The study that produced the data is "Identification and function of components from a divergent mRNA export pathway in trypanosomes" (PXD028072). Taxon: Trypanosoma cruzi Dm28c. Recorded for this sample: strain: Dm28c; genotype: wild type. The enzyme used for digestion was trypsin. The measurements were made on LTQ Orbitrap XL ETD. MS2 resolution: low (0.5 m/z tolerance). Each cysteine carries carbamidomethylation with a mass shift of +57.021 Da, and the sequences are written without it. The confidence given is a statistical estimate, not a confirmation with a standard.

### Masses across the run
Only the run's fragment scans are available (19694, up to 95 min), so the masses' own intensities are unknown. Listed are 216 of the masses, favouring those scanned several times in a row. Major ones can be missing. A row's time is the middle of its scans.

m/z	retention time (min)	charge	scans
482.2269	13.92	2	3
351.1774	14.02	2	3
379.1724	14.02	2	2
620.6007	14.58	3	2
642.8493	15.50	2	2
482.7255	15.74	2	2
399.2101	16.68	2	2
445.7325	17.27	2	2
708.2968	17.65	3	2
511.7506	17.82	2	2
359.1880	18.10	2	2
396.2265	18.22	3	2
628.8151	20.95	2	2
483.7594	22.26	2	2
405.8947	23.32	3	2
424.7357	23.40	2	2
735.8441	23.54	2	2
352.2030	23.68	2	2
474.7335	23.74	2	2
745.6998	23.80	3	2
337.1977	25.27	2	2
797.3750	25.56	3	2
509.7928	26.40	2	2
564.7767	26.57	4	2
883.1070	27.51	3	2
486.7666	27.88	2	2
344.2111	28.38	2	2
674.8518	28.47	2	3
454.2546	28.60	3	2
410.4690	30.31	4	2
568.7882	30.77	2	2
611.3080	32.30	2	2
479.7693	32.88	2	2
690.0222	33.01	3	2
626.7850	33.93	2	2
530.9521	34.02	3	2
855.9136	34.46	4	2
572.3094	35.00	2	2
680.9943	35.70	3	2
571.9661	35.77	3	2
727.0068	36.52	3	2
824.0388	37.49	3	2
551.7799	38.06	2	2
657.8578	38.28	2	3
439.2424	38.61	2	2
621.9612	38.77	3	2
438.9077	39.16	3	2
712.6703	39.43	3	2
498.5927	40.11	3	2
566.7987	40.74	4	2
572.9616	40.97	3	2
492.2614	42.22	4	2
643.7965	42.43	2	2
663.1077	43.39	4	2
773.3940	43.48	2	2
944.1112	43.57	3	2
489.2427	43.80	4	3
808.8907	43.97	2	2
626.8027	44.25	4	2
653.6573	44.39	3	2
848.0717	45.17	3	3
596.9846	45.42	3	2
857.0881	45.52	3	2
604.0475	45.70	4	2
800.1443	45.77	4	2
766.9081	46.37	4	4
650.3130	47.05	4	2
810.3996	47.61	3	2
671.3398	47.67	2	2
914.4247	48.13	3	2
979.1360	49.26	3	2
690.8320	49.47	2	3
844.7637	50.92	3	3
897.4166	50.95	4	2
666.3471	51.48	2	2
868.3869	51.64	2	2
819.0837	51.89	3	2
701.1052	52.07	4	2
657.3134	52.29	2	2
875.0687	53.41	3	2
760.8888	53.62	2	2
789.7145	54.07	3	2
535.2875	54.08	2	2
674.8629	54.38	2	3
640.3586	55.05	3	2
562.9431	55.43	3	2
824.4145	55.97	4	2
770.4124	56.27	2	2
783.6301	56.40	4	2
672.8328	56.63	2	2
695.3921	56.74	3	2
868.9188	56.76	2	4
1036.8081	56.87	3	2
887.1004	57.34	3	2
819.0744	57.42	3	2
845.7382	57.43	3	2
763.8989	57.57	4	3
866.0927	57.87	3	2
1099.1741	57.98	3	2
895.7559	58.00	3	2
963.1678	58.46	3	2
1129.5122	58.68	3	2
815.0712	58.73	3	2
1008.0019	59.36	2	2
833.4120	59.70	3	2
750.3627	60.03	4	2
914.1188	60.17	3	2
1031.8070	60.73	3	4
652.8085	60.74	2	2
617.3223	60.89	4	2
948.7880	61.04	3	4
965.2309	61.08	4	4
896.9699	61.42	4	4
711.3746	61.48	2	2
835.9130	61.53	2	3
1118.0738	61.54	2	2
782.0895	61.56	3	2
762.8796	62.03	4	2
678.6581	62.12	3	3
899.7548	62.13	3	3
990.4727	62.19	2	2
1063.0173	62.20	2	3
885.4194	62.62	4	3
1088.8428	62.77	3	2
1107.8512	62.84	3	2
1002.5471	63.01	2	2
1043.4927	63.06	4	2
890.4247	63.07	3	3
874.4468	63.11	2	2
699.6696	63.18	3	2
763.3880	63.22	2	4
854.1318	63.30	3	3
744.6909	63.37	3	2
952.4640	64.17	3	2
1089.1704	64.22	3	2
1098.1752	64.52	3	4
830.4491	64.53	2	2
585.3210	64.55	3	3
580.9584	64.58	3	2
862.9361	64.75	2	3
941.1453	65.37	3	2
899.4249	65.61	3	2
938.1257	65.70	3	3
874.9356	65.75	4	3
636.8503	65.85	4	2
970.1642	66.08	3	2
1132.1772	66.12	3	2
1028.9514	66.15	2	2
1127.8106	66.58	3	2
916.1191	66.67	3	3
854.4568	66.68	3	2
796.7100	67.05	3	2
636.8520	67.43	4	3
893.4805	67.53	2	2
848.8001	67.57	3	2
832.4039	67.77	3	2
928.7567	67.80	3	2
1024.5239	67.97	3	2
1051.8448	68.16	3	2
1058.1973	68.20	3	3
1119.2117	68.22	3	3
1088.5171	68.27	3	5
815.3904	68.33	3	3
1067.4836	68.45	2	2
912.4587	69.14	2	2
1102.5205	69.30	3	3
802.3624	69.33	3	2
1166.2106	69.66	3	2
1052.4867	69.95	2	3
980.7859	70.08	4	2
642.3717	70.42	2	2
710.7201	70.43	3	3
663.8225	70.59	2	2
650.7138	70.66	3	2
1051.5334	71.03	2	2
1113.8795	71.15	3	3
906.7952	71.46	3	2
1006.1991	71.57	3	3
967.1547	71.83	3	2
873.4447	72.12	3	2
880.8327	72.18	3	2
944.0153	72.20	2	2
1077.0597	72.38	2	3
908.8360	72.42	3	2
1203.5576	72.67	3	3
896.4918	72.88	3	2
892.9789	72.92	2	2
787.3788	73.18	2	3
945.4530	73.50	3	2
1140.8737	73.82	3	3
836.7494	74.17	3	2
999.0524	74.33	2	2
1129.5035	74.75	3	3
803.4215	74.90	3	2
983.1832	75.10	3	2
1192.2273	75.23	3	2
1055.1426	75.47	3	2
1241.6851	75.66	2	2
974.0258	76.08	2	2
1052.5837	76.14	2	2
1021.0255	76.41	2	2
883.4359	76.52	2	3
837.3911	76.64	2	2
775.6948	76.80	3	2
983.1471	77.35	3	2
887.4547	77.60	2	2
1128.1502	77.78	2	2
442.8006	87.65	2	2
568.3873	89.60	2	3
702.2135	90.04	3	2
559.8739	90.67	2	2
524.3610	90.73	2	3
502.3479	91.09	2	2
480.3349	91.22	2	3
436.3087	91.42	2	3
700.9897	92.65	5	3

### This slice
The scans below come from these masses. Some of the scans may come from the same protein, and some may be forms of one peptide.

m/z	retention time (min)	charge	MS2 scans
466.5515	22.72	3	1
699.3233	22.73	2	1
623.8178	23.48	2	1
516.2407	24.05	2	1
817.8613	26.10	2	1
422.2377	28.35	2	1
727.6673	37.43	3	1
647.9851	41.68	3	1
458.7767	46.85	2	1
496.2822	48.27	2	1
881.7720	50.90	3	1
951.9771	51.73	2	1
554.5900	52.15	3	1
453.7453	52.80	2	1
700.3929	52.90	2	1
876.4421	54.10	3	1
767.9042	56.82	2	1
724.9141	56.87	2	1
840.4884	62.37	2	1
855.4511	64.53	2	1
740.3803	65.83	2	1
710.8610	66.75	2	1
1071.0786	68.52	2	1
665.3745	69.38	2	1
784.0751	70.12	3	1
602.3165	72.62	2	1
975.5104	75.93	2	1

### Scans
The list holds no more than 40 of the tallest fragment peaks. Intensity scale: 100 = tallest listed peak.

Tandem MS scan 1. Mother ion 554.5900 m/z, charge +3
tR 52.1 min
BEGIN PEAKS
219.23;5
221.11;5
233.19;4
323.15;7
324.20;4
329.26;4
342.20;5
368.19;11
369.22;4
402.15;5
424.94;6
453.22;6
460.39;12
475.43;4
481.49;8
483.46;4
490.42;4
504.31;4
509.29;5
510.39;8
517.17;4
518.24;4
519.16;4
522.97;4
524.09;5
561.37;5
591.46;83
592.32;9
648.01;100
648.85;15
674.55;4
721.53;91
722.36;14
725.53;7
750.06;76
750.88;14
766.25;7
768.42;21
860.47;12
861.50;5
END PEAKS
Identified fragments: y3 402.15, y4 517.17, y7 2+ 424.94, y8 2+ 460.39, y10 2+ 591.46, y11 2+ 648.01, y12 2+ 721.53, y13 2+ 750.06, b2 221.11, b3 368.19, y12 3+ or b4 481.49, b3 isotope 369.22
Top candidate: YGFIDFASEDDRAR
Estimated confidence: secure, 99%
Alternatives: nothing close
Source protein: Peptidyl-prolyl cis-trans isomerase (TCDM_02310, V5DMY6)

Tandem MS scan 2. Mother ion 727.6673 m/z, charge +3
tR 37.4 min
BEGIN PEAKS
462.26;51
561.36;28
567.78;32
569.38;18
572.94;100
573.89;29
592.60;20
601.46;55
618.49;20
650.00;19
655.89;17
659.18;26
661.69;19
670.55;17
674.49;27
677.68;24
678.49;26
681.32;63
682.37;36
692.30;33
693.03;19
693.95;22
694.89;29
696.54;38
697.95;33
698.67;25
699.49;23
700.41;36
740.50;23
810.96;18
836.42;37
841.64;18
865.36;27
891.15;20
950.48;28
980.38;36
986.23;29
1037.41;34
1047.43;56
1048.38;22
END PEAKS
Identified fragments: y4 462.26, y5 561.36, y7 836.42, y8 950.48, y9 1047.43, y10 2+ 572.94, y11 2+ 601.46, y15 2+ 841.64, y16 2+ 891.15, b8 865.36, b9 980.38, b10 1037.41, b11 2+ 567.78, b15 2+ 810.96, y9 isotope 1048.38
Top candidate: SPTDVHEVDGPPNDCVSTVR
Estimated confidence: secure, 99%
Alternatives: nothing close
Source protein: Poly(A) export protein (TCDM_09440, V5B5G8)

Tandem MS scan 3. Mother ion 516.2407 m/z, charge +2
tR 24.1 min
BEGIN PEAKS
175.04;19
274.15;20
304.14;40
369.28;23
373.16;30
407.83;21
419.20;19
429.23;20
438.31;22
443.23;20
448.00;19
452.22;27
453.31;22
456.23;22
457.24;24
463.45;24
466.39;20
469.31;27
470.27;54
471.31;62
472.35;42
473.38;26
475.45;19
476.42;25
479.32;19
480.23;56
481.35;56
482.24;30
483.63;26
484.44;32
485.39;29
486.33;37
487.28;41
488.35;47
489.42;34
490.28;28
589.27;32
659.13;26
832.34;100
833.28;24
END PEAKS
Identified fragments: y1 175.04, y2 304.14, y3 419.20, y5 589.27, y8 832.34, b5 443.23, y8 isotope 833.28
Top candidate: AQGGEGIDER
Estimated confidence: probable, 85%
Alternatives: anything else [outside chance, 15%]
Source protein: Tetratricopeptide repeat protein 18 (TCDM_04686, V5BKP4)

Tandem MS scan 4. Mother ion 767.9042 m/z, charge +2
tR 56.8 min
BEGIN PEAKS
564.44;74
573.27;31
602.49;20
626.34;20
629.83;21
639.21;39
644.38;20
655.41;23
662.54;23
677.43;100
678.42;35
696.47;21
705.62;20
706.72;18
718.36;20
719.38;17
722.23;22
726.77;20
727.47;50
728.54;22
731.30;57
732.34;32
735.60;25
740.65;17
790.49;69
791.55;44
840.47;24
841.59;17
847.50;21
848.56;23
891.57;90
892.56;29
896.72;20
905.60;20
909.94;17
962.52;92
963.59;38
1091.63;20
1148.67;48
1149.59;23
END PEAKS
Identified fragments: y4 564.44, y5 677.43, y6 790.49, y7 891.57, y8 962.52, y9 1091.63, y10 1148.67, y11 2+ 639.21, b5 573.27, b6 644.38, b6-H2O 626.34, b8-H2O 840.47, y5 isotope 678.42, y6 isotope 791.55, b8-H2O isotope 841.59, y7 isotope 892.56, y8 isotope 963.59, y10 isotope 1149.59
Top candidate: [-17.0265]-QFKGEATIIQNFR
Estimated confidence: secure, 99%
Alternatives: nothing close
Source protein: MGT2 magnesium transporter (TCDM_10333, V5B7S4)

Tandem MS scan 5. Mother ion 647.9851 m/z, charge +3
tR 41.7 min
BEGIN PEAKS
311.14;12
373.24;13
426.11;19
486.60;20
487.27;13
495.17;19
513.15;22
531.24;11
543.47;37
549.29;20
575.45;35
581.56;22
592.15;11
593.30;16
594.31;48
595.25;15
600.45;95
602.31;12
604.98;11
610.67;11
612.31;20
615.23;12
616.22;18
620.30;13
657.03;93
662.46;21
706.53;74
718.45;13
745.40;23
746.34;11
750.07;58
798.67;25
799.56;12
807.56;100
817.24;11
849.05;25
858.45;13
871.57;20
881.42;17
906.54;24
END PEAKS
Identified fragments: y3 373.24, y5 593.30, y7 858.45, y8 2+ 486.60, y9 2+ 543.47, y10 2+ 600.45, y11 2+ 657.03, y12 2+ 706.53, y13 2+ 750.07, y14 2+ 807.56, y15 2+ 871.57, y15 3+ 581.56, b5 531.24, b3-H2O 311.14, b4-H2O 426.11, b5-H2O 513.15, b6-H2O 612.31, b11-H2O 2+ or a6 602.31
Top candidate: EAQDSVLNLNHQGYPTR
Estimated confidence: secure, 99%
Alternatives: nothing close
Source protein: Putative retrotransposon hot spot (RHS) protein (C4B63_289g10, A0A2V2UKQ7)

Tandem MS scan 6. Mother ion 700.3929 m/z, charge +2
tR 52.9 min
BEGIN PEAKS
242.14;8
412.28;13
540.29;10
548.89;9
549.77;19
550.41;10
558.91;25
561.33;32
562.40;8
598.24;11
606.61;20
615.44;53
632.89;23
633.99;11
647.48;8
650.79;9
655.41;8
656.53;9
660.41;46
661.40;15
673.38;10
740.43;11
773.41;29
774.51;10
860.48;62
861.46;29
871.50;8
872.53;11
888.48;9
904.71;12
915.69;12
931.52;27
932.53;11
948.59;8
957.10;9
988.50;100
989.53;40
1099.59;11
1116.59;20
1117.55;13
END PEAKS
Identified fragments: y5 561.33, y6 660.41, y7 773.41, y8 860.48, y9 931.52, y10 988.50, y11 1116.59, y11 2+ 558.91, y12 2+ 615.44, y13 2+ 650.79, b4 412.28, b6 540.29, b8 740.43, y2-H2O 242.14, y11-NH3 1099.59, y5 isotope 562.40, y6 isotope 661.40, y7 isotope 774.51, y8 isotope 861.46, y9 isotope 932.53, y10 isotope 989.53, y11 isotope 1117.55
Top candidate: VALQGASLVDDAIK
Estimated confidence: secure, 99%
Alternatives: nothing close
Source protein: phosphoglycerate mutase (2,3-diphosphoglycerate-independent) (TCDM_05955, V5BM55)

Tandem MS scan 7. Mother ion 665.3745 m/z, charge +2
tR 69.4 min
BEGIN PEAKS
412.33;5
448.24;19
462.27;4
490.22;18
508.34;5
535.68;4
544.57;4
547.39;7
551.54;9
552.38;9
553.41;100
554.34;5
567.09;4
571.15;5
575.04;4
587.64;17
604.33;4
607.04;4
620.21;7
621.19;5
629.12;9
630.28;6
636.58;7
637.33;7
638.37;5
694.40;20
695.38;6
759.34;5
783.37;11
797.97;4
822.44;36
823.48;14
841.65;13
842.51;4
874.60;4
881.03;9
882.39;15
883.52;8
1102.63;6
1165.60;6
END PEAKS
Identified fragments: y4 448.24, y5 547.39, y6 694.40, y7 822.44, y10 2+ 553.41, b5 508.34, b7 783.37, b8 882.39, b5-H2O 490.22, b11-H2O 1165.60, y6 isotope 695.38, y7 isotope 823.48, b8 isotope 883.52
Top candidate: [-17.0265]-QLPSVQFVSTIK
Estimated confidence: probable, 90%
Alternatives: nothing close
Source protein: Uncharacterized protein (ECC02_008857, A0A7J6XWE1)

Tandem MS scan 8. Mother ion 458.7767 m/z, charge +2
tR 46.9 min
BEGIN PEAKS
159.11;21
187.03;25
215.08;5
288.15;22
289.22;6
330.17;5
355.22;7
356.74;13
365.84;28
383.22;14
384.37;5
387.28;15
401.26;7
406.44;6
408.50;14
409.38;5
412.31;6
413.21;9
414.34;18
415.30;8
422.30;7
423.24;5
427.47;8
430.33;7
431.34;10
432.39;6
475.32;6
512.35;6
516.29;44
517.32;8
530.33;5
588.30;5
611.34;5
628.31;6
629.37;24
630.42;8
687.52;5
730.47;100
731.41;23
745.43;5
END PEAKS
Identified fragments: y3 387.28, y4 516.29, y6 730.47, y6 2+ 365.84, b2 187.03, b4 401.26, b5 530.33, y6-H2O 2+ 356.74, b4-H2O 383.22, b5-H2O 512.35, a2 159.11, y2 or b3 288.15, y5 or b6 629.37, b4-H2O isotope 384.37, y4 isotope 517.32, y6 isotope 731.41
Top candidate: SVTLEVLR
Estimated confidence: secure, 99%
Alternatives: nothing close
Source protein: Peptidyl-prolyl cis-trans isomerase (TCDM_02310, V5DMY6)

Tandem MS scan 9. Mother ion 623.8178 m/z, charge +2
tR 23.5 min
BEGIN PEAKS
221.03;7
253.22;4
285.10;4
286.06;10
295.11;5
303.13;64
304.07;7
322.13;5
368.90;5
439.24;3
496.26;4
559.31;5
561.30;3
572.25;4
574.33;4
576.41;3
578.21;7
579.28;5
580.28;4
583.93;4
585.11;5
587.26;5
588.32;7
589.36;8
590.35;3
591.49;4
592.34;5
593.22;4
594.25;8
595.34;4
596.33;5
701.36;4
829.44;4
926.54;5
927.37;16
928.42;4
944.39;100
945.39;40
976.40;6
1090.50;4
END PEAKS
Identified fragments: y2 303.13, y9 1090.50, b4 439.24, b6 701.36, b7 829.44, b8 944.39, y2-H2O 285.10, y2-NH3 286.06, y8-NH3 976.40, b8-H2O 926.54, b8-NH3 927.37, a5 574.33, b8-NH3 isotope 928.42, b8 isotope 945.39
Top candidate: RPNAYVQDQR
Estimated confidence: secure, 99%
Alternatives: nothing close
Source protein: Putative retrotransposon hot spot (RHS) protein (C4B63_289g10, A0A2V2UKQ7)

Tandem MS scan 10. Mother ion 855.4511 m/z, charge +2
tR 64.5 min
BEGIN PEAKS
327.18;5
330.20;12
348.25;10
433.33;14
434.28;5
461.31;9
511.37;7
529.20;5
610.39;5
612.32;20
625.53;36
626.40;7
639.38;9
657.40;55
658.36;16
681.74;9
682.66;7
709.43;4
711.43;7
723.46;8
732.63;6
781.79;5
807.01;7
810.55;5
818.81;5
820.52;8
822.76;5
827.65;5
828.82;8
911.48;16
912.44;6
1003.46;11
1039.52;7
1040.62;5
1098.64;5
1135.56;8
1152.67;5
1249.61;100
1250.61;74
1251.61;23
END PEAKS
Identified fragments: y5 612.32, y6 711.43, y8 911.48, y9 1039.52, y10 1152.67, y11 1249.61, y11 2+ 625.53, y12 2+ 681.74, b3 348.25, b4 461.31, b10 1098.64, y9-H2O 2+ 511.37, y10-NH3 1135.56, b3-H2O 330.20, a4 433.33, y8 isotope 912.44, y9 isotope 1040.62, y11 isotope 1250.61
Top candidate: LSFIPLQAEVGCTFK
Estimated confidence: secure, 99%
Alternatives: nothing close
Source protein: Poly(A) export protein (TCDM_09440, V5B5G8)

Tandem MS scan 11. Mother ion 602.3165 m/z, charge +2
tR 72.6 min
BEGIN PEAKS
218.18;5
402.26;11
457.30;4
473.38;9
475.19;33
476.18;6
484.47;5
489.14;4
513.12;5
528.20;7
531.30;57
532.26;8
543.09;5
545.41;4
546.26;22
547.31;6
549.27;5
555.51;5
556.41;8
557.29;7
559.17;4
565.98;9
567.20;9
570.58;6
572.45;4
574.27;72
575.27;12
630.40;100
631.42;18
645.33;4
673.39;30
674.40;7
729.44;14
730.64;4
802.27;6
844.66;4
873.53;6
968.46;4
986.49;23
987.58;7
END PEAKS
Identified fragments: y2 218.18, y4 402.26, y5 531.30, y6 630.40, y7 729.44, y9 2+ 473.38, b4 475.19, b5 574.27, b6 673.39, b7 802.27, b8 873.53, b9 986.49, b4-H2O 457.30, b9-H2O 968.46, a5 546.26, a6 645.33, b4 isotope 476.18, y5 isotope 532.26, b5 isotope 575.27, y6 isotope 631.42, b6 isotope 674.40, y7 isotope 730.64, b9 isotope 987.58
Top candidate: [-17.0265]-QFTDVVEAIAK
Estimated confidence: secure, 99%
Alternatives: nothing close
Source protein: Tetratricopeptide repeat protein 18 (TCDM_04686, V5BKP4)

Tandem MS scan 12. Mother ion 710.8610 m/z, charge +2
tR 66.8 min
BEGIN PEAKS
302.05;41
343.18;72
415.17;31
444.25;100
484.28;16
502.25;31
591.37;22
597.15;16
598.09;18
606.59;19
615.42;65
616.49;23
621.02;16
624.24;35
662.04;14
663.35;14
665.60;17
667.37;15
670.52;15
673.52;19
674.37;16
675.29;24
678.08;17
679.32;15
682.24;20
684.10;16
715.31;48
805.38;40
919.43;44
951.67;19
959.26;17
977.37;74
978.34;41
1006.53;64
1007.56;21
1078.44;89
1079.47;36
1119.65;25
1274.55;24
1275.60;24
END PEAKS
Identified fragments: y3 343.18, y4 444.25, y5 591.37, y7 805.38, y8 919.43, y9 1006.53, y10 1119.65, y11 2+ 624.24, b2 302.05, b3 415.17, b4 502.25, b6 715.31, b8 977.37, b9 1078.44, b11 1274.55, b4-H2O 484.28, b5-H2O 598.09, b8 isotope 978.34, y9 isotope 1007.56, b9 isotope 1079.47, b11 isotope 1275.60
Top candidate: [+42.0106]-MQLSNVDFTPVK
Estimated confidence: secure, 99%
Alternatives: nothing close
Source protein: MGT2 magnesium transporter (TCDM_10333, V5B7S4)

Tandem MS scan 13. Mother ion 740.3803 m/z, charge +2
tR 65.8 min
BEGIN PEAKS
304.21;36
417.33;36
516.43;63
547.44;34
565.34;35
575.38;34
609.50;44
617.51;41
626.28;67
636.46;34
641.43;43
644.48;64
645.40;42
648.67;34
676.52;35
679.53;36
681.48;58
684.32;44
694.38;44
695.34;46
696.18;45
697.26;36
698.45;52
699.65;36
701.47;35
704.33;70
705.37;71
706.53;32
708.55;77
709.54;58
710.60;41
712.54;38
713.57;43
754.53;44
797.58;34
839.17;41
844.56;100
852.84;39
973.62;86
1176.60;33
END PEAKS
Identified fragments: y2 304.21, y3 417.33, y4 516.43, y5 644.48, y7 844.56, y8 973.62, b5 636.46, b10 1176.60
Top candidate: EVFMELSQVLER
Estimated confidence: secure, 99%
Alternatives: nothing close
Source protein: MGT2 magnesium transporter (TCDM_10333, V5B7S4)

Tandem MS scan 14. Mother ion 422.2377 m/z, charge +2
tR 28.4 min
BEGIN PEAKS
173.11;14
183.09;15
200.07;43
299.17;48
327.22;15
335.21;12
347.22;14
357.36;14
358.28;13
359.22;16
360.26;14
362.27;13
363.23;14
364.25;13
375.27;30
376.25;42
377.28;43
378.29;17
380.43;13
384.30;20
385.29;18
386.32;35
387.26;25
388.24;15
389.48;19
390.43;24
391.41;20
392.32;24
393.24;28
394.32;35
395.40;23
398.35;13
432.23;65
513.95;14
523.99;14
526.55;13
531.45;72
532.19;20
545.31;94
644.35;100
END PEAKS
Identified fragments: y3 375.27, y4 432.23, y5 545.31, y6 644.35, b2 200.07, b3 299.17, b2-NH3 183.09, a4 384.30
Top candidate: AQVLGEAR
Estimated confidence: secure, 99%
Alternatives: nothing close
Source protein: phosphoglycerate mutase (2,3-diphosphoglycerate-independent) (TCDM_05955, V5BM55)

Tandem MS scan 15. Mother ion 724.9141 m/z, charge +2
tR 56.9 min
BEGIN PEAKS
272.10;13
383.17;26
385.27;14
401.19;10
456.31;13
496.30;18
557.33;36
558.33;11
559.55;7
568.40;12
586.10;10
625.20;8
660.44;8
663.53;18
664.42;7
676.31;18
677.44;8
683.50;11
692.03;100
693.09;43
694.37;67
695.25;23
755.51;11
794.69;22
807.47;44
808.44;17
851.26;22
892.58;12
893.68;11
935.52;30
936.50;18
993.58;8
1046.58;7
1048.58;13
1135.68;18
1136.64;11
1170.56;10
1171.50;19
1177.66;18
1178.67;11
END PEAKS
Identified fragments: y2 272.10, y3 385.27, y4 456.31, y5 557.33, y6 694.37, y7 807.47, y8 935.52, y9 1048.58, y10 1135.68, y10 2+ 568.40, y12 2+ 660.44, b4 401.19, b7 755.51, b8 892.58, b9 993.58, b11 1177.66, b4-H2O 383.17, b5-H2O 496.30, b10-H2O 1046.58, y5 isotope 558.33, y6 isotope 695.25, y7 isotope 808.44, y8 isotope 936.50, y10 isotope 1136.64, b11 isotope 1178.67
Top candidate: [+42.0106]-SALSLQLHTALPR
Estimated confidence: secure, 99%
Alternatives: nothing close
Source protein: phosphoglycerate mutase (2,3-diphosphoglycerate-independent) (TCDM_05955, V5BM55)

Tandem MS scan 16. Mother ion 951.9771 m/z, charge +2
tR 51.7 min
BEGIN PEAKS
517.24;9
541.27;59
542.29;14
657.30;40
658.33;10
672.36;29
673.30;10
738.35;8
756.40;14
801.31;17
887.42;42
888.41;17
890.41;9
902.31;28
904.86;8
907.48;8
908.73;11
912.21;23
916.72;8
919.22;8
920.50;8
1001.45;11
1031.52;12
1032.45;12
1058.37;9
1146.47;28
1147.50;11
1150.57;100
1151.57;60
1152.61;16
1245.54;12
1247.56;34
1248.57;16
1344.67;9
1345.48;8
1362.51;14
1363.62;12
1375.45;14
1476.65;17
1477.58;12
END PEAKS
Identified fragments: y5 541.27, y6 672.36, y7 801.31, y8 902.31, y9 1031.52, y10 1146.47, y11 1247.56, y12 1375.45, y13 1476.65, b9 1001.45, b12 1362.51, y5 isotope 542.29, y6 isotope 673.30, y10 isotope 1147.50, y11 isotope 1248.57, b12 isotope 1363.62, y13 isotope 1477.58
Top candidate: LVDVTQTDETEMPVVAR
Estimated confidence: secure, 99%
Alternatives: nothing close
Source protein: Unspecified product (TCDM_00709, V5BBE3)

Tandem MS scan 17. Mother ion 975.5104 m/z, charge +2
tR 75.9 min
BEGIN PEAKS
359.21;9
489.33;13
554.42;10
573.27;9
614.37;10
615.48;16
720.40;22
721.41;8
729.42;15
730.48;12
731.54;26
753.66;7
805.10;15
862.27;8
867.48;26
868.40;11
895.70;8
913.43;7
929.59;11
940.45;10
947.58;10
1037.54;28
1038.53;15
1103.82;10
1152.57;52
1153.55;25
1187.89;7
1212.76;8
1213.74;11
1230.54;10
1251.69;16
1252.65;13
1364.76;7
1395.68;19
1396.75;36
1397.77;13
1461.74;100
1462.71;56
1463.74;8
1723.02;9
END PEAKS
Identified fragments: y3 359.21, y5 573.27, y6 720.40, y7 867.48, y9 1037.54, y10 1152.57, y11 1251.69, y12 1364.76, y13 1461.74, y13 2+ 731.54, y14 2+ 805.10, y15 1723.02, y15 2+ 862.27, b4 489.33, b8 913.43, b11 1230.54, b11-H2O 1212.76, b11-NH3 1213.74, y6 isotope 721.41, y7 isotope 868.40, y9 isotope 1038.53, y10 isotope 1153.55, y11 isotope 1252.65, y13 isotope 1462.71
Top candidate: VQNFPLVDGLFFVDSPR
Estimated confidence: secure, 99%
Alternatives: nothing close
Source protein: Putative retrotransposon hot spot (RHS) protein (C4B63_289g10, A0A2V2UKQ7)

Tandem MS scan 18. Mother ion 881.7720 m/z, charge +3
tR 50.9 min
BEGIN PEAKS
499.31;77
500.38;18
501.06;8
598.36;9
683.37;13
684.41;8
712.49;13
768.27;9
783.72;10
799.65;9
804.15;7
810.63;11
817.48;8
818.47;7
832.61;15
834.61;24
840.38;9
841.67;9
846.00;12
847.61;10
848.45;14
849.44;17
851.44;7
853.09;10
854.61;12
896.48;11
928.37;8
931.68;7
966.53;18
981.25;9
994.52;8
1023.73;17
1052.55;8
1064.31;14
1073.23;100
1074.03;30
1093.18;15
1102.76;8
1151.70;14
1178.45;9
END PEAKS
Identified fragments: y4 499.31, y5 598.36, y7 712.49, y19 2+ 846.00, y23 2+ 981.25, b10 683.37, b13 896.48, b15 1052.55, b16 1151.70, b24 2+ 849.44, b26 2+ 966.53, b28 2+ 1023.73, b29 2+ 1073.23, b24-H2O 2+ 840.38, y4 isotope 500.38
Top candidate: AGAGGGAAGIGGVGVVGGGGGGGM[+15.9949]YAGGVPINR
Estimated confidence: probable, 90%
Alternatives: nothing close
Source protein: Peptidyl-prolyl cis-trans isomerase (TCDM_02310, V5DMY6)

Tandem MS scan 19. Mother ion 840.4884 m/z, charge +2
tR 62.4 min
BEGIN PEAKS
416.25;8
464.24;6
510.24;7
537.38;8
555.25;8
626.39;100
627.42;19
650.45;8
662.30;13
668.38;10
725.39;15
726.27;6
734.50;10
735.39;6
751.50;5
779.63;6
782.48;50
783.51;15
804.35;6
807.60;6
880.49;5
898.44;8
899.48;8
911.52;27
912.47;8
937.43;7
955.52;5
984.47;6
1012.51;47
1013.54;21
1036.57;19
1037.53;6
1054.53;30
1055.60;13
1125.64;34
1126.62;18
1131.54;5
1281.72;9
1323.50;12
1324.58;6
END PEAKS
Identified fragments: y3 416.25, y5 626.39, y6 725.39, y7 782.48, y8 911.52, y9 1012.51, y10 1125.64, y12 1281.72, y14 2+ 734.50, b6 555.25, b7 668.38, b9 898.44, b10 955.52, b11 1054.53, b6-H2O 537.38, b7-H2O 650.45, b8-H2O 751.50, b9-H2O 880.49, b10-H2O 937.43, b11-H2O 1036.57, y5 isotope 627.42, y6 isotope 726.27, y7 isotope 783.51, y8 isotope 912.47, y9 isotope 1013.54, b11 isotope 1055.60, y10 isotope 1126.62
Top candidate: LVGEGVLTEGVPILQR
Estimated confidence: secure, 99%
Alternatives: nothing close
Source protein: Unspecified product (TCDM_00709, V5BBE3)

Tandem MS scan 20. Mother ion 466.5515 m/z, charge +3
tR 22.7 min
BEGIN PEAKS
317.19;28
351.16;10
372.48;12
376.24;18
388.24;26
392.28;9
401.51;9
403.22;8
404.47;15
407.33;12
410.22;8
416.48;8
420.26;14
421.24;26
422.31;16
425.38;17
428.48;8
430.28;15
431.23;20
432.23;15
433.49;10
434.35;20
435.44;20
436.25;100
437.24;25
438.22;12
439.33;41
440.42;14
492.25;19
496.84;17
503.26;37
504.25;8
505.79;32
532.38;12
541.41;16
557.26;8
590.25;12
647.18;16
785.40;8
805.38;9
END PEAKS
Identified fragments: y3 317.19, y4 388.24, y5 503.26, y6 590.25, y9 2+ 410.22, b5 492.25, b8 2+ 376.24, b11 2+ 505.79, b12 2+ 541.41, b10-H2O 2+ 439.33, b11-H2O 2+ 496.84, b12-H2O 2+ 532.38, a4 351.16, y5 isotope 504.25
Top candidate: PHSGISGDGSDAAAR
Estimated confidence: secure, 99%
Alternatives: nothing close
Source protein: Putative retrotransposon hot spot (RHS) protein (C4B63_289g10, A0A2V2UKQ7)

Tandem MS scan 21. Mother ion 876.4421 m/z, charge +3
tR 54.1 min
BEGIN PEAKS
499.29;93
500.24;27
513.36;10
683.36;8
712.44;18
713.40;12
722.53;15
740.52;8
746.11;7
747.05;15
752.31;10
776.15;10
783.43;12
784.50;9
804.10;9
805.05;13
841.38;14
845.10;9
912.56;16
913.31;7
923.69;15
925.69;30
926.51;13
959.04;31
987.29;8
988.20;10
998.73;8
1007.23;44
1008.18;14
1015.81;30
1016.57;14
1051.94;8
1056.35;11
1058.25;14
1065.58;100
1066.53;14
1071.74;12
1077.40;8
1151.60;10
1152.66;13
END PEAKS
Against scan 18, this peptide measures about 15.99 Da lighter. Recurring here: that scan's b10, b16, y4 and y7. Shifted by that mass, divided by the ion's charge: that scan's b24 2+ to 841.38, b28 2+ to 1015.81.
Identified fragments: y4 499.29, y7 712.44, y8 783.43, y10 1077.40, y25 2+ 1058.25, b8 513.36, b10 683.36, b11 740.52, b16 1151.60, b23 2+ 776.15, b24 2+ 841.38, b27 2+ 987.29, b28 2+ 1015.81, y4 isotope 500.24
Top candidate: AGAGGGAAGIGGVGVVGGGGGGGMYAGGVPINR
Estimated confidence: probable, 90%
Alternatives: nothing close
Source protein: Peptidyl-prolyl cis-trans isomerase (TCDM_02310, V5DMY6)

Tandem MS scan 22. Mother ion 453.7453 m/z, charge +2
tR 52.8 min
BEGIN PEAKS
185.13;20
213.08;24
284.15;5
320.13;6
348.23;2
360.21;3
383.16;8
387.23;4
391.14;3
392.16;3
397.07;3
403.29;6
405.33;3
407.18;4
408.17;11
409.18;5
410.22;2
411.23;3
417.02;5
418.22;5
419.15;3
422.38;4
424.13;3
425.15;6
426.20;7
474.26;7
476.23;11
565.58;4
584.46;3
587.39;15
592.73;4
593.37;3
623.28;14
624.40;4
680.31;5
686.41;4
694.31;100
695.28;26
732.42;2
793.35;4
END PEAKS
Identified fragments: y3 476.23, y4 623.28, y5 694.31, y6 793.35, b2 213.08, b3 284.15, b6 732.42, a2 185.13, a4 403.29, y4 isotope 624.40, y5 isotope 695.28
Top candidate: IVAFWDR
Estimated confidence: secure, 99%
Alternatives: nothing close
Source protein: Putative retrotransposon hot spot (RHS) protein (C4B63_289g10, A0A2V2UKQ7)

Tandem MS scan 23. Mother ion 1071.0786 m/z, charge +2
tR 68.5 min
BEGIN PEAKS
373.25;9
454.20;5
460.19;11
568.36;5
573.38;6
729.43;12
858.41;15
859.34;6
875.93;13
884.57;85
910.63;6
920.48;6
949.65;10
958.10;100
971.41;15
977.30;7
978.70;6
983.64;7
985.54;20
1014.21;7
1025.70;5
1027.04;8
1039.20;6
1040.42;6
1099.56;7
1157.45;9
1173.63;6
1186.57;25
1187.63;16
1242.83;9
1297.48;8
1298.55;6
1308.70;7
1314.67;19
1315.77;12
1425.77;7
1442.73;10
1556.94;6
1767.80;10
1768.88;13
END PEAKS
Identified fragments: y3 373.25, y4 460.19, y5 573.38, y7 729.43, y8 858.41, y9 971.41, y10 1099.56, y11 1186.57, y12 1314.67, y13 1442.73, y16 1767.80, y16 2+ 884.57, y17 2+ 958.10, b16 1768.88, y13-NH3 1425.77, b4-NH3 454.20, b5-H2O 568.36, y16-H2O 2+ or y16-NH3 2+ 875.93, y8 isotope 859.34, y11 isotope 1187.63, y12 isotope 1315.77
Top candidate: LLFPDLQQSQIEGVLSPEK
Estimated confidence: secure, 99%
Alternatives: nothing close
Source protein: MGT2 magnesium transporter (TCDM_10333, V5B7S4)

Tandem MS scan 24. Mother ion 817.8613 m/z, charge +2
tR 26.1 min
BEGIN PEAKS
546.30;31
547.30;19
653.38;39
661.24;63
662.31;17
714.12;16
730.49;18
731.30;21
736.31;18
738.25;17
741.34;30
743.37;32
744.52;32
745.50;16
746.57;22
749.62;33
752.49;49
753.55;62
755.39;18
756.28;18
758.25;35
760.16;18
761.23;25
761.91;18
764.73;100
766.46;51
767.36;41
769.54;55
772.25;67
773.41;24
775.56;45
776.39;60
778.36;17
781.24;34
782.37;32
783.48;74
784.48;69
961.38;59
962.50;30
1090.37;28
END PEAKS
Identified fragments: y4 546.30, y5 661.24, y6 776.39, y8 961.38, y9 1090.37, y11 2+ 653.38, y13 2+ 753.55, b7 731.30, b7-NH3 714.12, y5 isotope 662.31, y8 isotope 962.50
Top candidate: EAESQEGKDDREEI
Estimated confidence: secure, 99%
Alternatives: nothing close
Source protein: Peptidyl-prolyl cis-trans isomerase (TCDM_02310, V5DMY6)

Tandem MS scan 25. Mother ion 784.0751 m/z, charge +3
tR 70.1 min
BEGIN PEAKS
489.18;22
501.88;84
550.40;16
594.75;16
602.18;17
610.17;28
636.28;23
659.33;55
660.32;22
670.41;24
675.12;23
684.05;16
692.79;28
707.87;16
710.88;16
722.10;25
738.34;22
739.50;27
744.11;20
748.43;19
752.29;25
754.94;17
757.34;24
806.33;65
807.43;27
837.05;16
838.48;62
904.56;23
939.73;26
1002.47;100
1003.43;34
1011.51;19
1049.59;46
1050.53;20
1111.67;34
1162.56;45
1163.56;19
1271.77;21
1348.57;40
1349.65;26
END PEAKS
Identified fragments: y4 489.18, y5 602.18, y6 659.33, y7 806.33, y9 1002.47, y9 2+ 501.88, y11 2+ 594.75, y13 2+ 707.87, y15 2+ 837.05, b9 1049.59, b10 1162.56, b11 2+ 610.17, b12 1348.57, b12 2+ 675.12, y9 isotope 1003.43, b9 isotope 1050.53, b10 isotope 1163.56, b12 isotope 1349.65
Top candidate: [-17.0265]-QPMPIKEEILGEPVFGLDAQR
Estimated confidence: secure, 99%
Alternatives: nothing close
Source protein: Poly(A) export protein (TCDM_09440, V5B5G8)

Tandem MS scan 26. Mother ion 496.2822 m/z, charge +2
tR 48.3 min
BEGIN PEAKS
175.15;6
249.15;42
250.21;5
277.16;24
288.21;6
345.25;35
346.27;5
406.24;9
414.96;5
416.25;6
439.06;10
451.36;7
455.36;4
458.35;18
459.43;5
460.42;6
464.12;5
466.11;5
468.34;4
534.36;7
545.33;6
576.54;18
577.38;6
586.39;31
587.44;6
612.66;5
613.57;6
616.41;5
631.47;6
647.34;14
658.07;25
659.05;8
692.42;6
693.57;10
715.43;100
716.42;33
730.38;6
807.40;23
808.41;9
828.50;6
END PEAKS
Identified fragments: y1 175.15, y2 288.21, y3 345.25, y4 458.35, y5 586.39, y6 715.43, y7 828.50, y7 2+ 414.96, b2 277.16, b3 406.24, b4 534.36, b5 647.34, a2 249.15, y4 isotope 459.43, y5 isotope 587.44, y6 isotope 716.42
Top candidate: YLEQLGLR
Estimated confidence: secure, 99%
Alternatives: nothing close
Source protein: Putative retrotransposon hot spot (RHS) protein (C4B63_289g10, A0A2V2UKQ7)

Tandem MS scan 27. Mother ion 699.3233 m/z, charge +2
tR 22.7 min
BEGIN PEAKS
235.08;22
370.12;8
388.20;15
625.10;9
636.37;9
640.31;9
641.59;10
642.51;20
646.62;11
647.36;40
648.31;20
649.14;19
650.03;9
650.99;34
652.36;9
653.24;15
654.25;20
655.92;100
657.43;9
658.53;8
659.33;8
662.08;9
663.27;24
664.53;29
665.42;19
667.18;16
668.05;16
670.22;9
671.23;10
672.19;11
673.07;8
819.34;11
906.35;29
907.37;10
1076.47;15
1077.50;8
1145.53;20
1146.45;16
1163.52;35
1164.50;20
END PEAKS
Identified fragments: y4 388.20, y7 647.36, y9 819.34, y10 906.35, y12 1076.47, y13 1163.52, y14 2+ 650.99, b2 235.08, b7 636.37, y4-H2O 370.12, y13-H2O 1145.53, y7 isotope 648.31, y10 isotope 907.37, y12 isotope 1077.50, y13 isotope 1164.50
Top candidate: PHSGISGDGSDAAAR
Estimated confidence: secure, 99%
Alternatives: nothing close
Source protein: Putative retrotransposon hot spot (RHS) protein (C4B63_289g10, A0A2V2UKQ7)

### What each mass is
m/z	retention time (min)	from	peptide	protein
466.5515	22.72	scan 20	PHSGISGDGSDAAAR	Putative retrotransposon hot spot (RHS) protein (A0A2V2UKQ7)
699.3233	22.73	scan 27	PHSGISGDGSDAAAR	Putative retrotransposon hot spot (RHS) protein (A0A2V2UKQ7)
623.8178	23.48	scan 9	RPNAYVQDQR	Putative retrotransposon hot spot (RHS) protein (A0A2V2UKQ7)
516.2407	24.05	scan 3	AQGGEGIDER	Tetratricopeptide repeat protein 18 (V5BKP4)
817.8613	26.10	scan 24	EAESQEGKDDREEI	Peptidyl-prolyl cis-trans isomerase (V5DMY6)
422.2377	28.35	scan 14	AQVLGEAR	phosphoglycerate mutase (2,3-diphosphoglycerate-independent) (V5BM55)
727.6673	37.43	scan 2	SPTDVHEVDGPPNDCVSTVR	Poly(A) export protein (V5B5G8)
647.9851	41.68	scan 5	EAQDSVLNLNHQGYPTR	Putative retrotransposon hot spot (RHS) protein (A0A2V2UKQ7)
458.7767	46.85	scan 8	SVTLEVLR	Peptidyl-prolyl cis-trans isomerase (V5DMY6)
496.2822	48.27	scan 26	YLEQLGLR	Putative retrotransposon hot spot (RHS) protein (A0A2V2UKQ7)
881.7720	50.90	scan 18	AGAGGGAAGIGGVGVVGGGGGGGM[+15.9949]YAGGVPINR	Peptidyl-prolyl cis-trans isomerase (V5DMY6)
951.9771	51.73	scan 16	LVDVTQTDETEMPVVAR	Unspecified product (V5BBE3)
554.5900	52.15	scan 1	YGFIDFASEDDRAR	Peptidyl-prolyl cis-trans isomerase (V5DMY6)
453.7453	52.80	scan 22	IVAFWDR	Putative retrotransposon hot spot (RHS) protein (A0A2V2UKQ7)
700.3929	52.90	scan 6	VALQGASLVDDAIK	phosphoglycerate mutase (2,3-diphosphoglycerate-independent) (V5BM55)
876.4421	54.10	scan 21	AGAGGGAAGIGGVGVVGGGGGGGMYAGGVPINR	Peptidyl-prolyl cis-trans isomerase (V5DMY6)
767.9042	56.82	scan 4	[-17.0265]-QFKGEATIIQNFR	MGT2 magnesium transporter (V5B7S4)
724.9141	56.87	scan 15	[+42.0106]-SALSLQLHTALPR	phosphoglycerate mutase (2,3-diphosphoglycerate-independent) (V5BM55)
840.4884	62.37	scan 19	LVGEGVLTEGVPILQR	Unspecified product (V5BBE3)
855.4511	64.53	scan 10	LSFIPLQAEVGCTFK	Poly(A) export protein (V5B5G8)
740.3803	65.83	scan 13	EVFMELSQVLER	MGT2 magnesium transporter (V5B7S4)
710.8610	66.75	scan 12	[+42.0106]-MQLSNVDFTPVK	MGT2 magnesium transporter (V5B7S4)
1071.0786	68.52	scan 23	LLFPDLQQSQIEGVLSPEK	MGT2 magnesium transporter (V5B7S4)
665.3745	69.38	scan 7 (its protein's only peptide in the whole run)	[-17.0265]-QLPSVQFVSTIK	Uncharacterized protein (A0A7J6XWE1) (rests on one peptide)
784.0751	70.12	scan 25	[-17.0265]-QPMPIKEEILGEPVFGLDAQR	Poly(A) export protein (V5B5G8)
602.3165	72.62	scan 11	[-17.0265]-QFTDVVEAIAK	Tetratricopeptide repeat protein 18 (V5BKP4)
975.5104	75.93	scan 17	VQNFPLVDGLFFVDSPR	Putative retrotransposon hot spot (RHS) protein (A0A2V2UKQ7)

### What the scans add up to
- Scans 1, 8, 18, 21 and 24: 4 peptides of Peptidyl-prolyl cis-trans isomerase (TCDM_02310, V5DMY6). These scans cover residues 19-26, 50-63, 213-245 and 409-422 of its 422 residues.
- Scans 2, 10 and 25: 3 peptides of Poly(A) export protein (TCDM_09440, V5B5G8). These scans cover residues 9-28, 147-167 and 225-239 of its 349 residues.
- Scans 3 and 11: 2 peptides of Tetratricopeptide repeat protein 18 (TCDM_04686, V5BKP4). These scans cover residues 416-426 and 437-446 of its 988 residues.
- Scans 4, 12, 13 and 23: 4 peptides of MGT2 magnesium transporter (TCDM_10333, V5B7S4). These scans cover residues 1-12, 26-38, 77-95 and 286-297 of its 401 residues.
- Scans 5, 9, 17, 20, 22, 26 and 27: 6 peptides of Putative retrotransposon hot spot (RHS) protein (C4B63_289g10, A0A2V2UKQ7). These scans cover residues 84-98, 159-168, 791-798, 822-838, 864-880 and 958-964 of its 984 residues.
- Scans 6, 14 and 15: 3 peptides of phosphoglycerate mutase (2,3-diphosphoglycerate-independent) (TCDM_05955, V5BM55). These scans cover residues 2-14, 87-100 and 223-230 of its 554 residues.
- Scans 16 and 19: 2 peptides of Unspecified product (TCDM_00709, V5BBE3). These scans cover residues 48-64 and 649-664 of its 885 residues.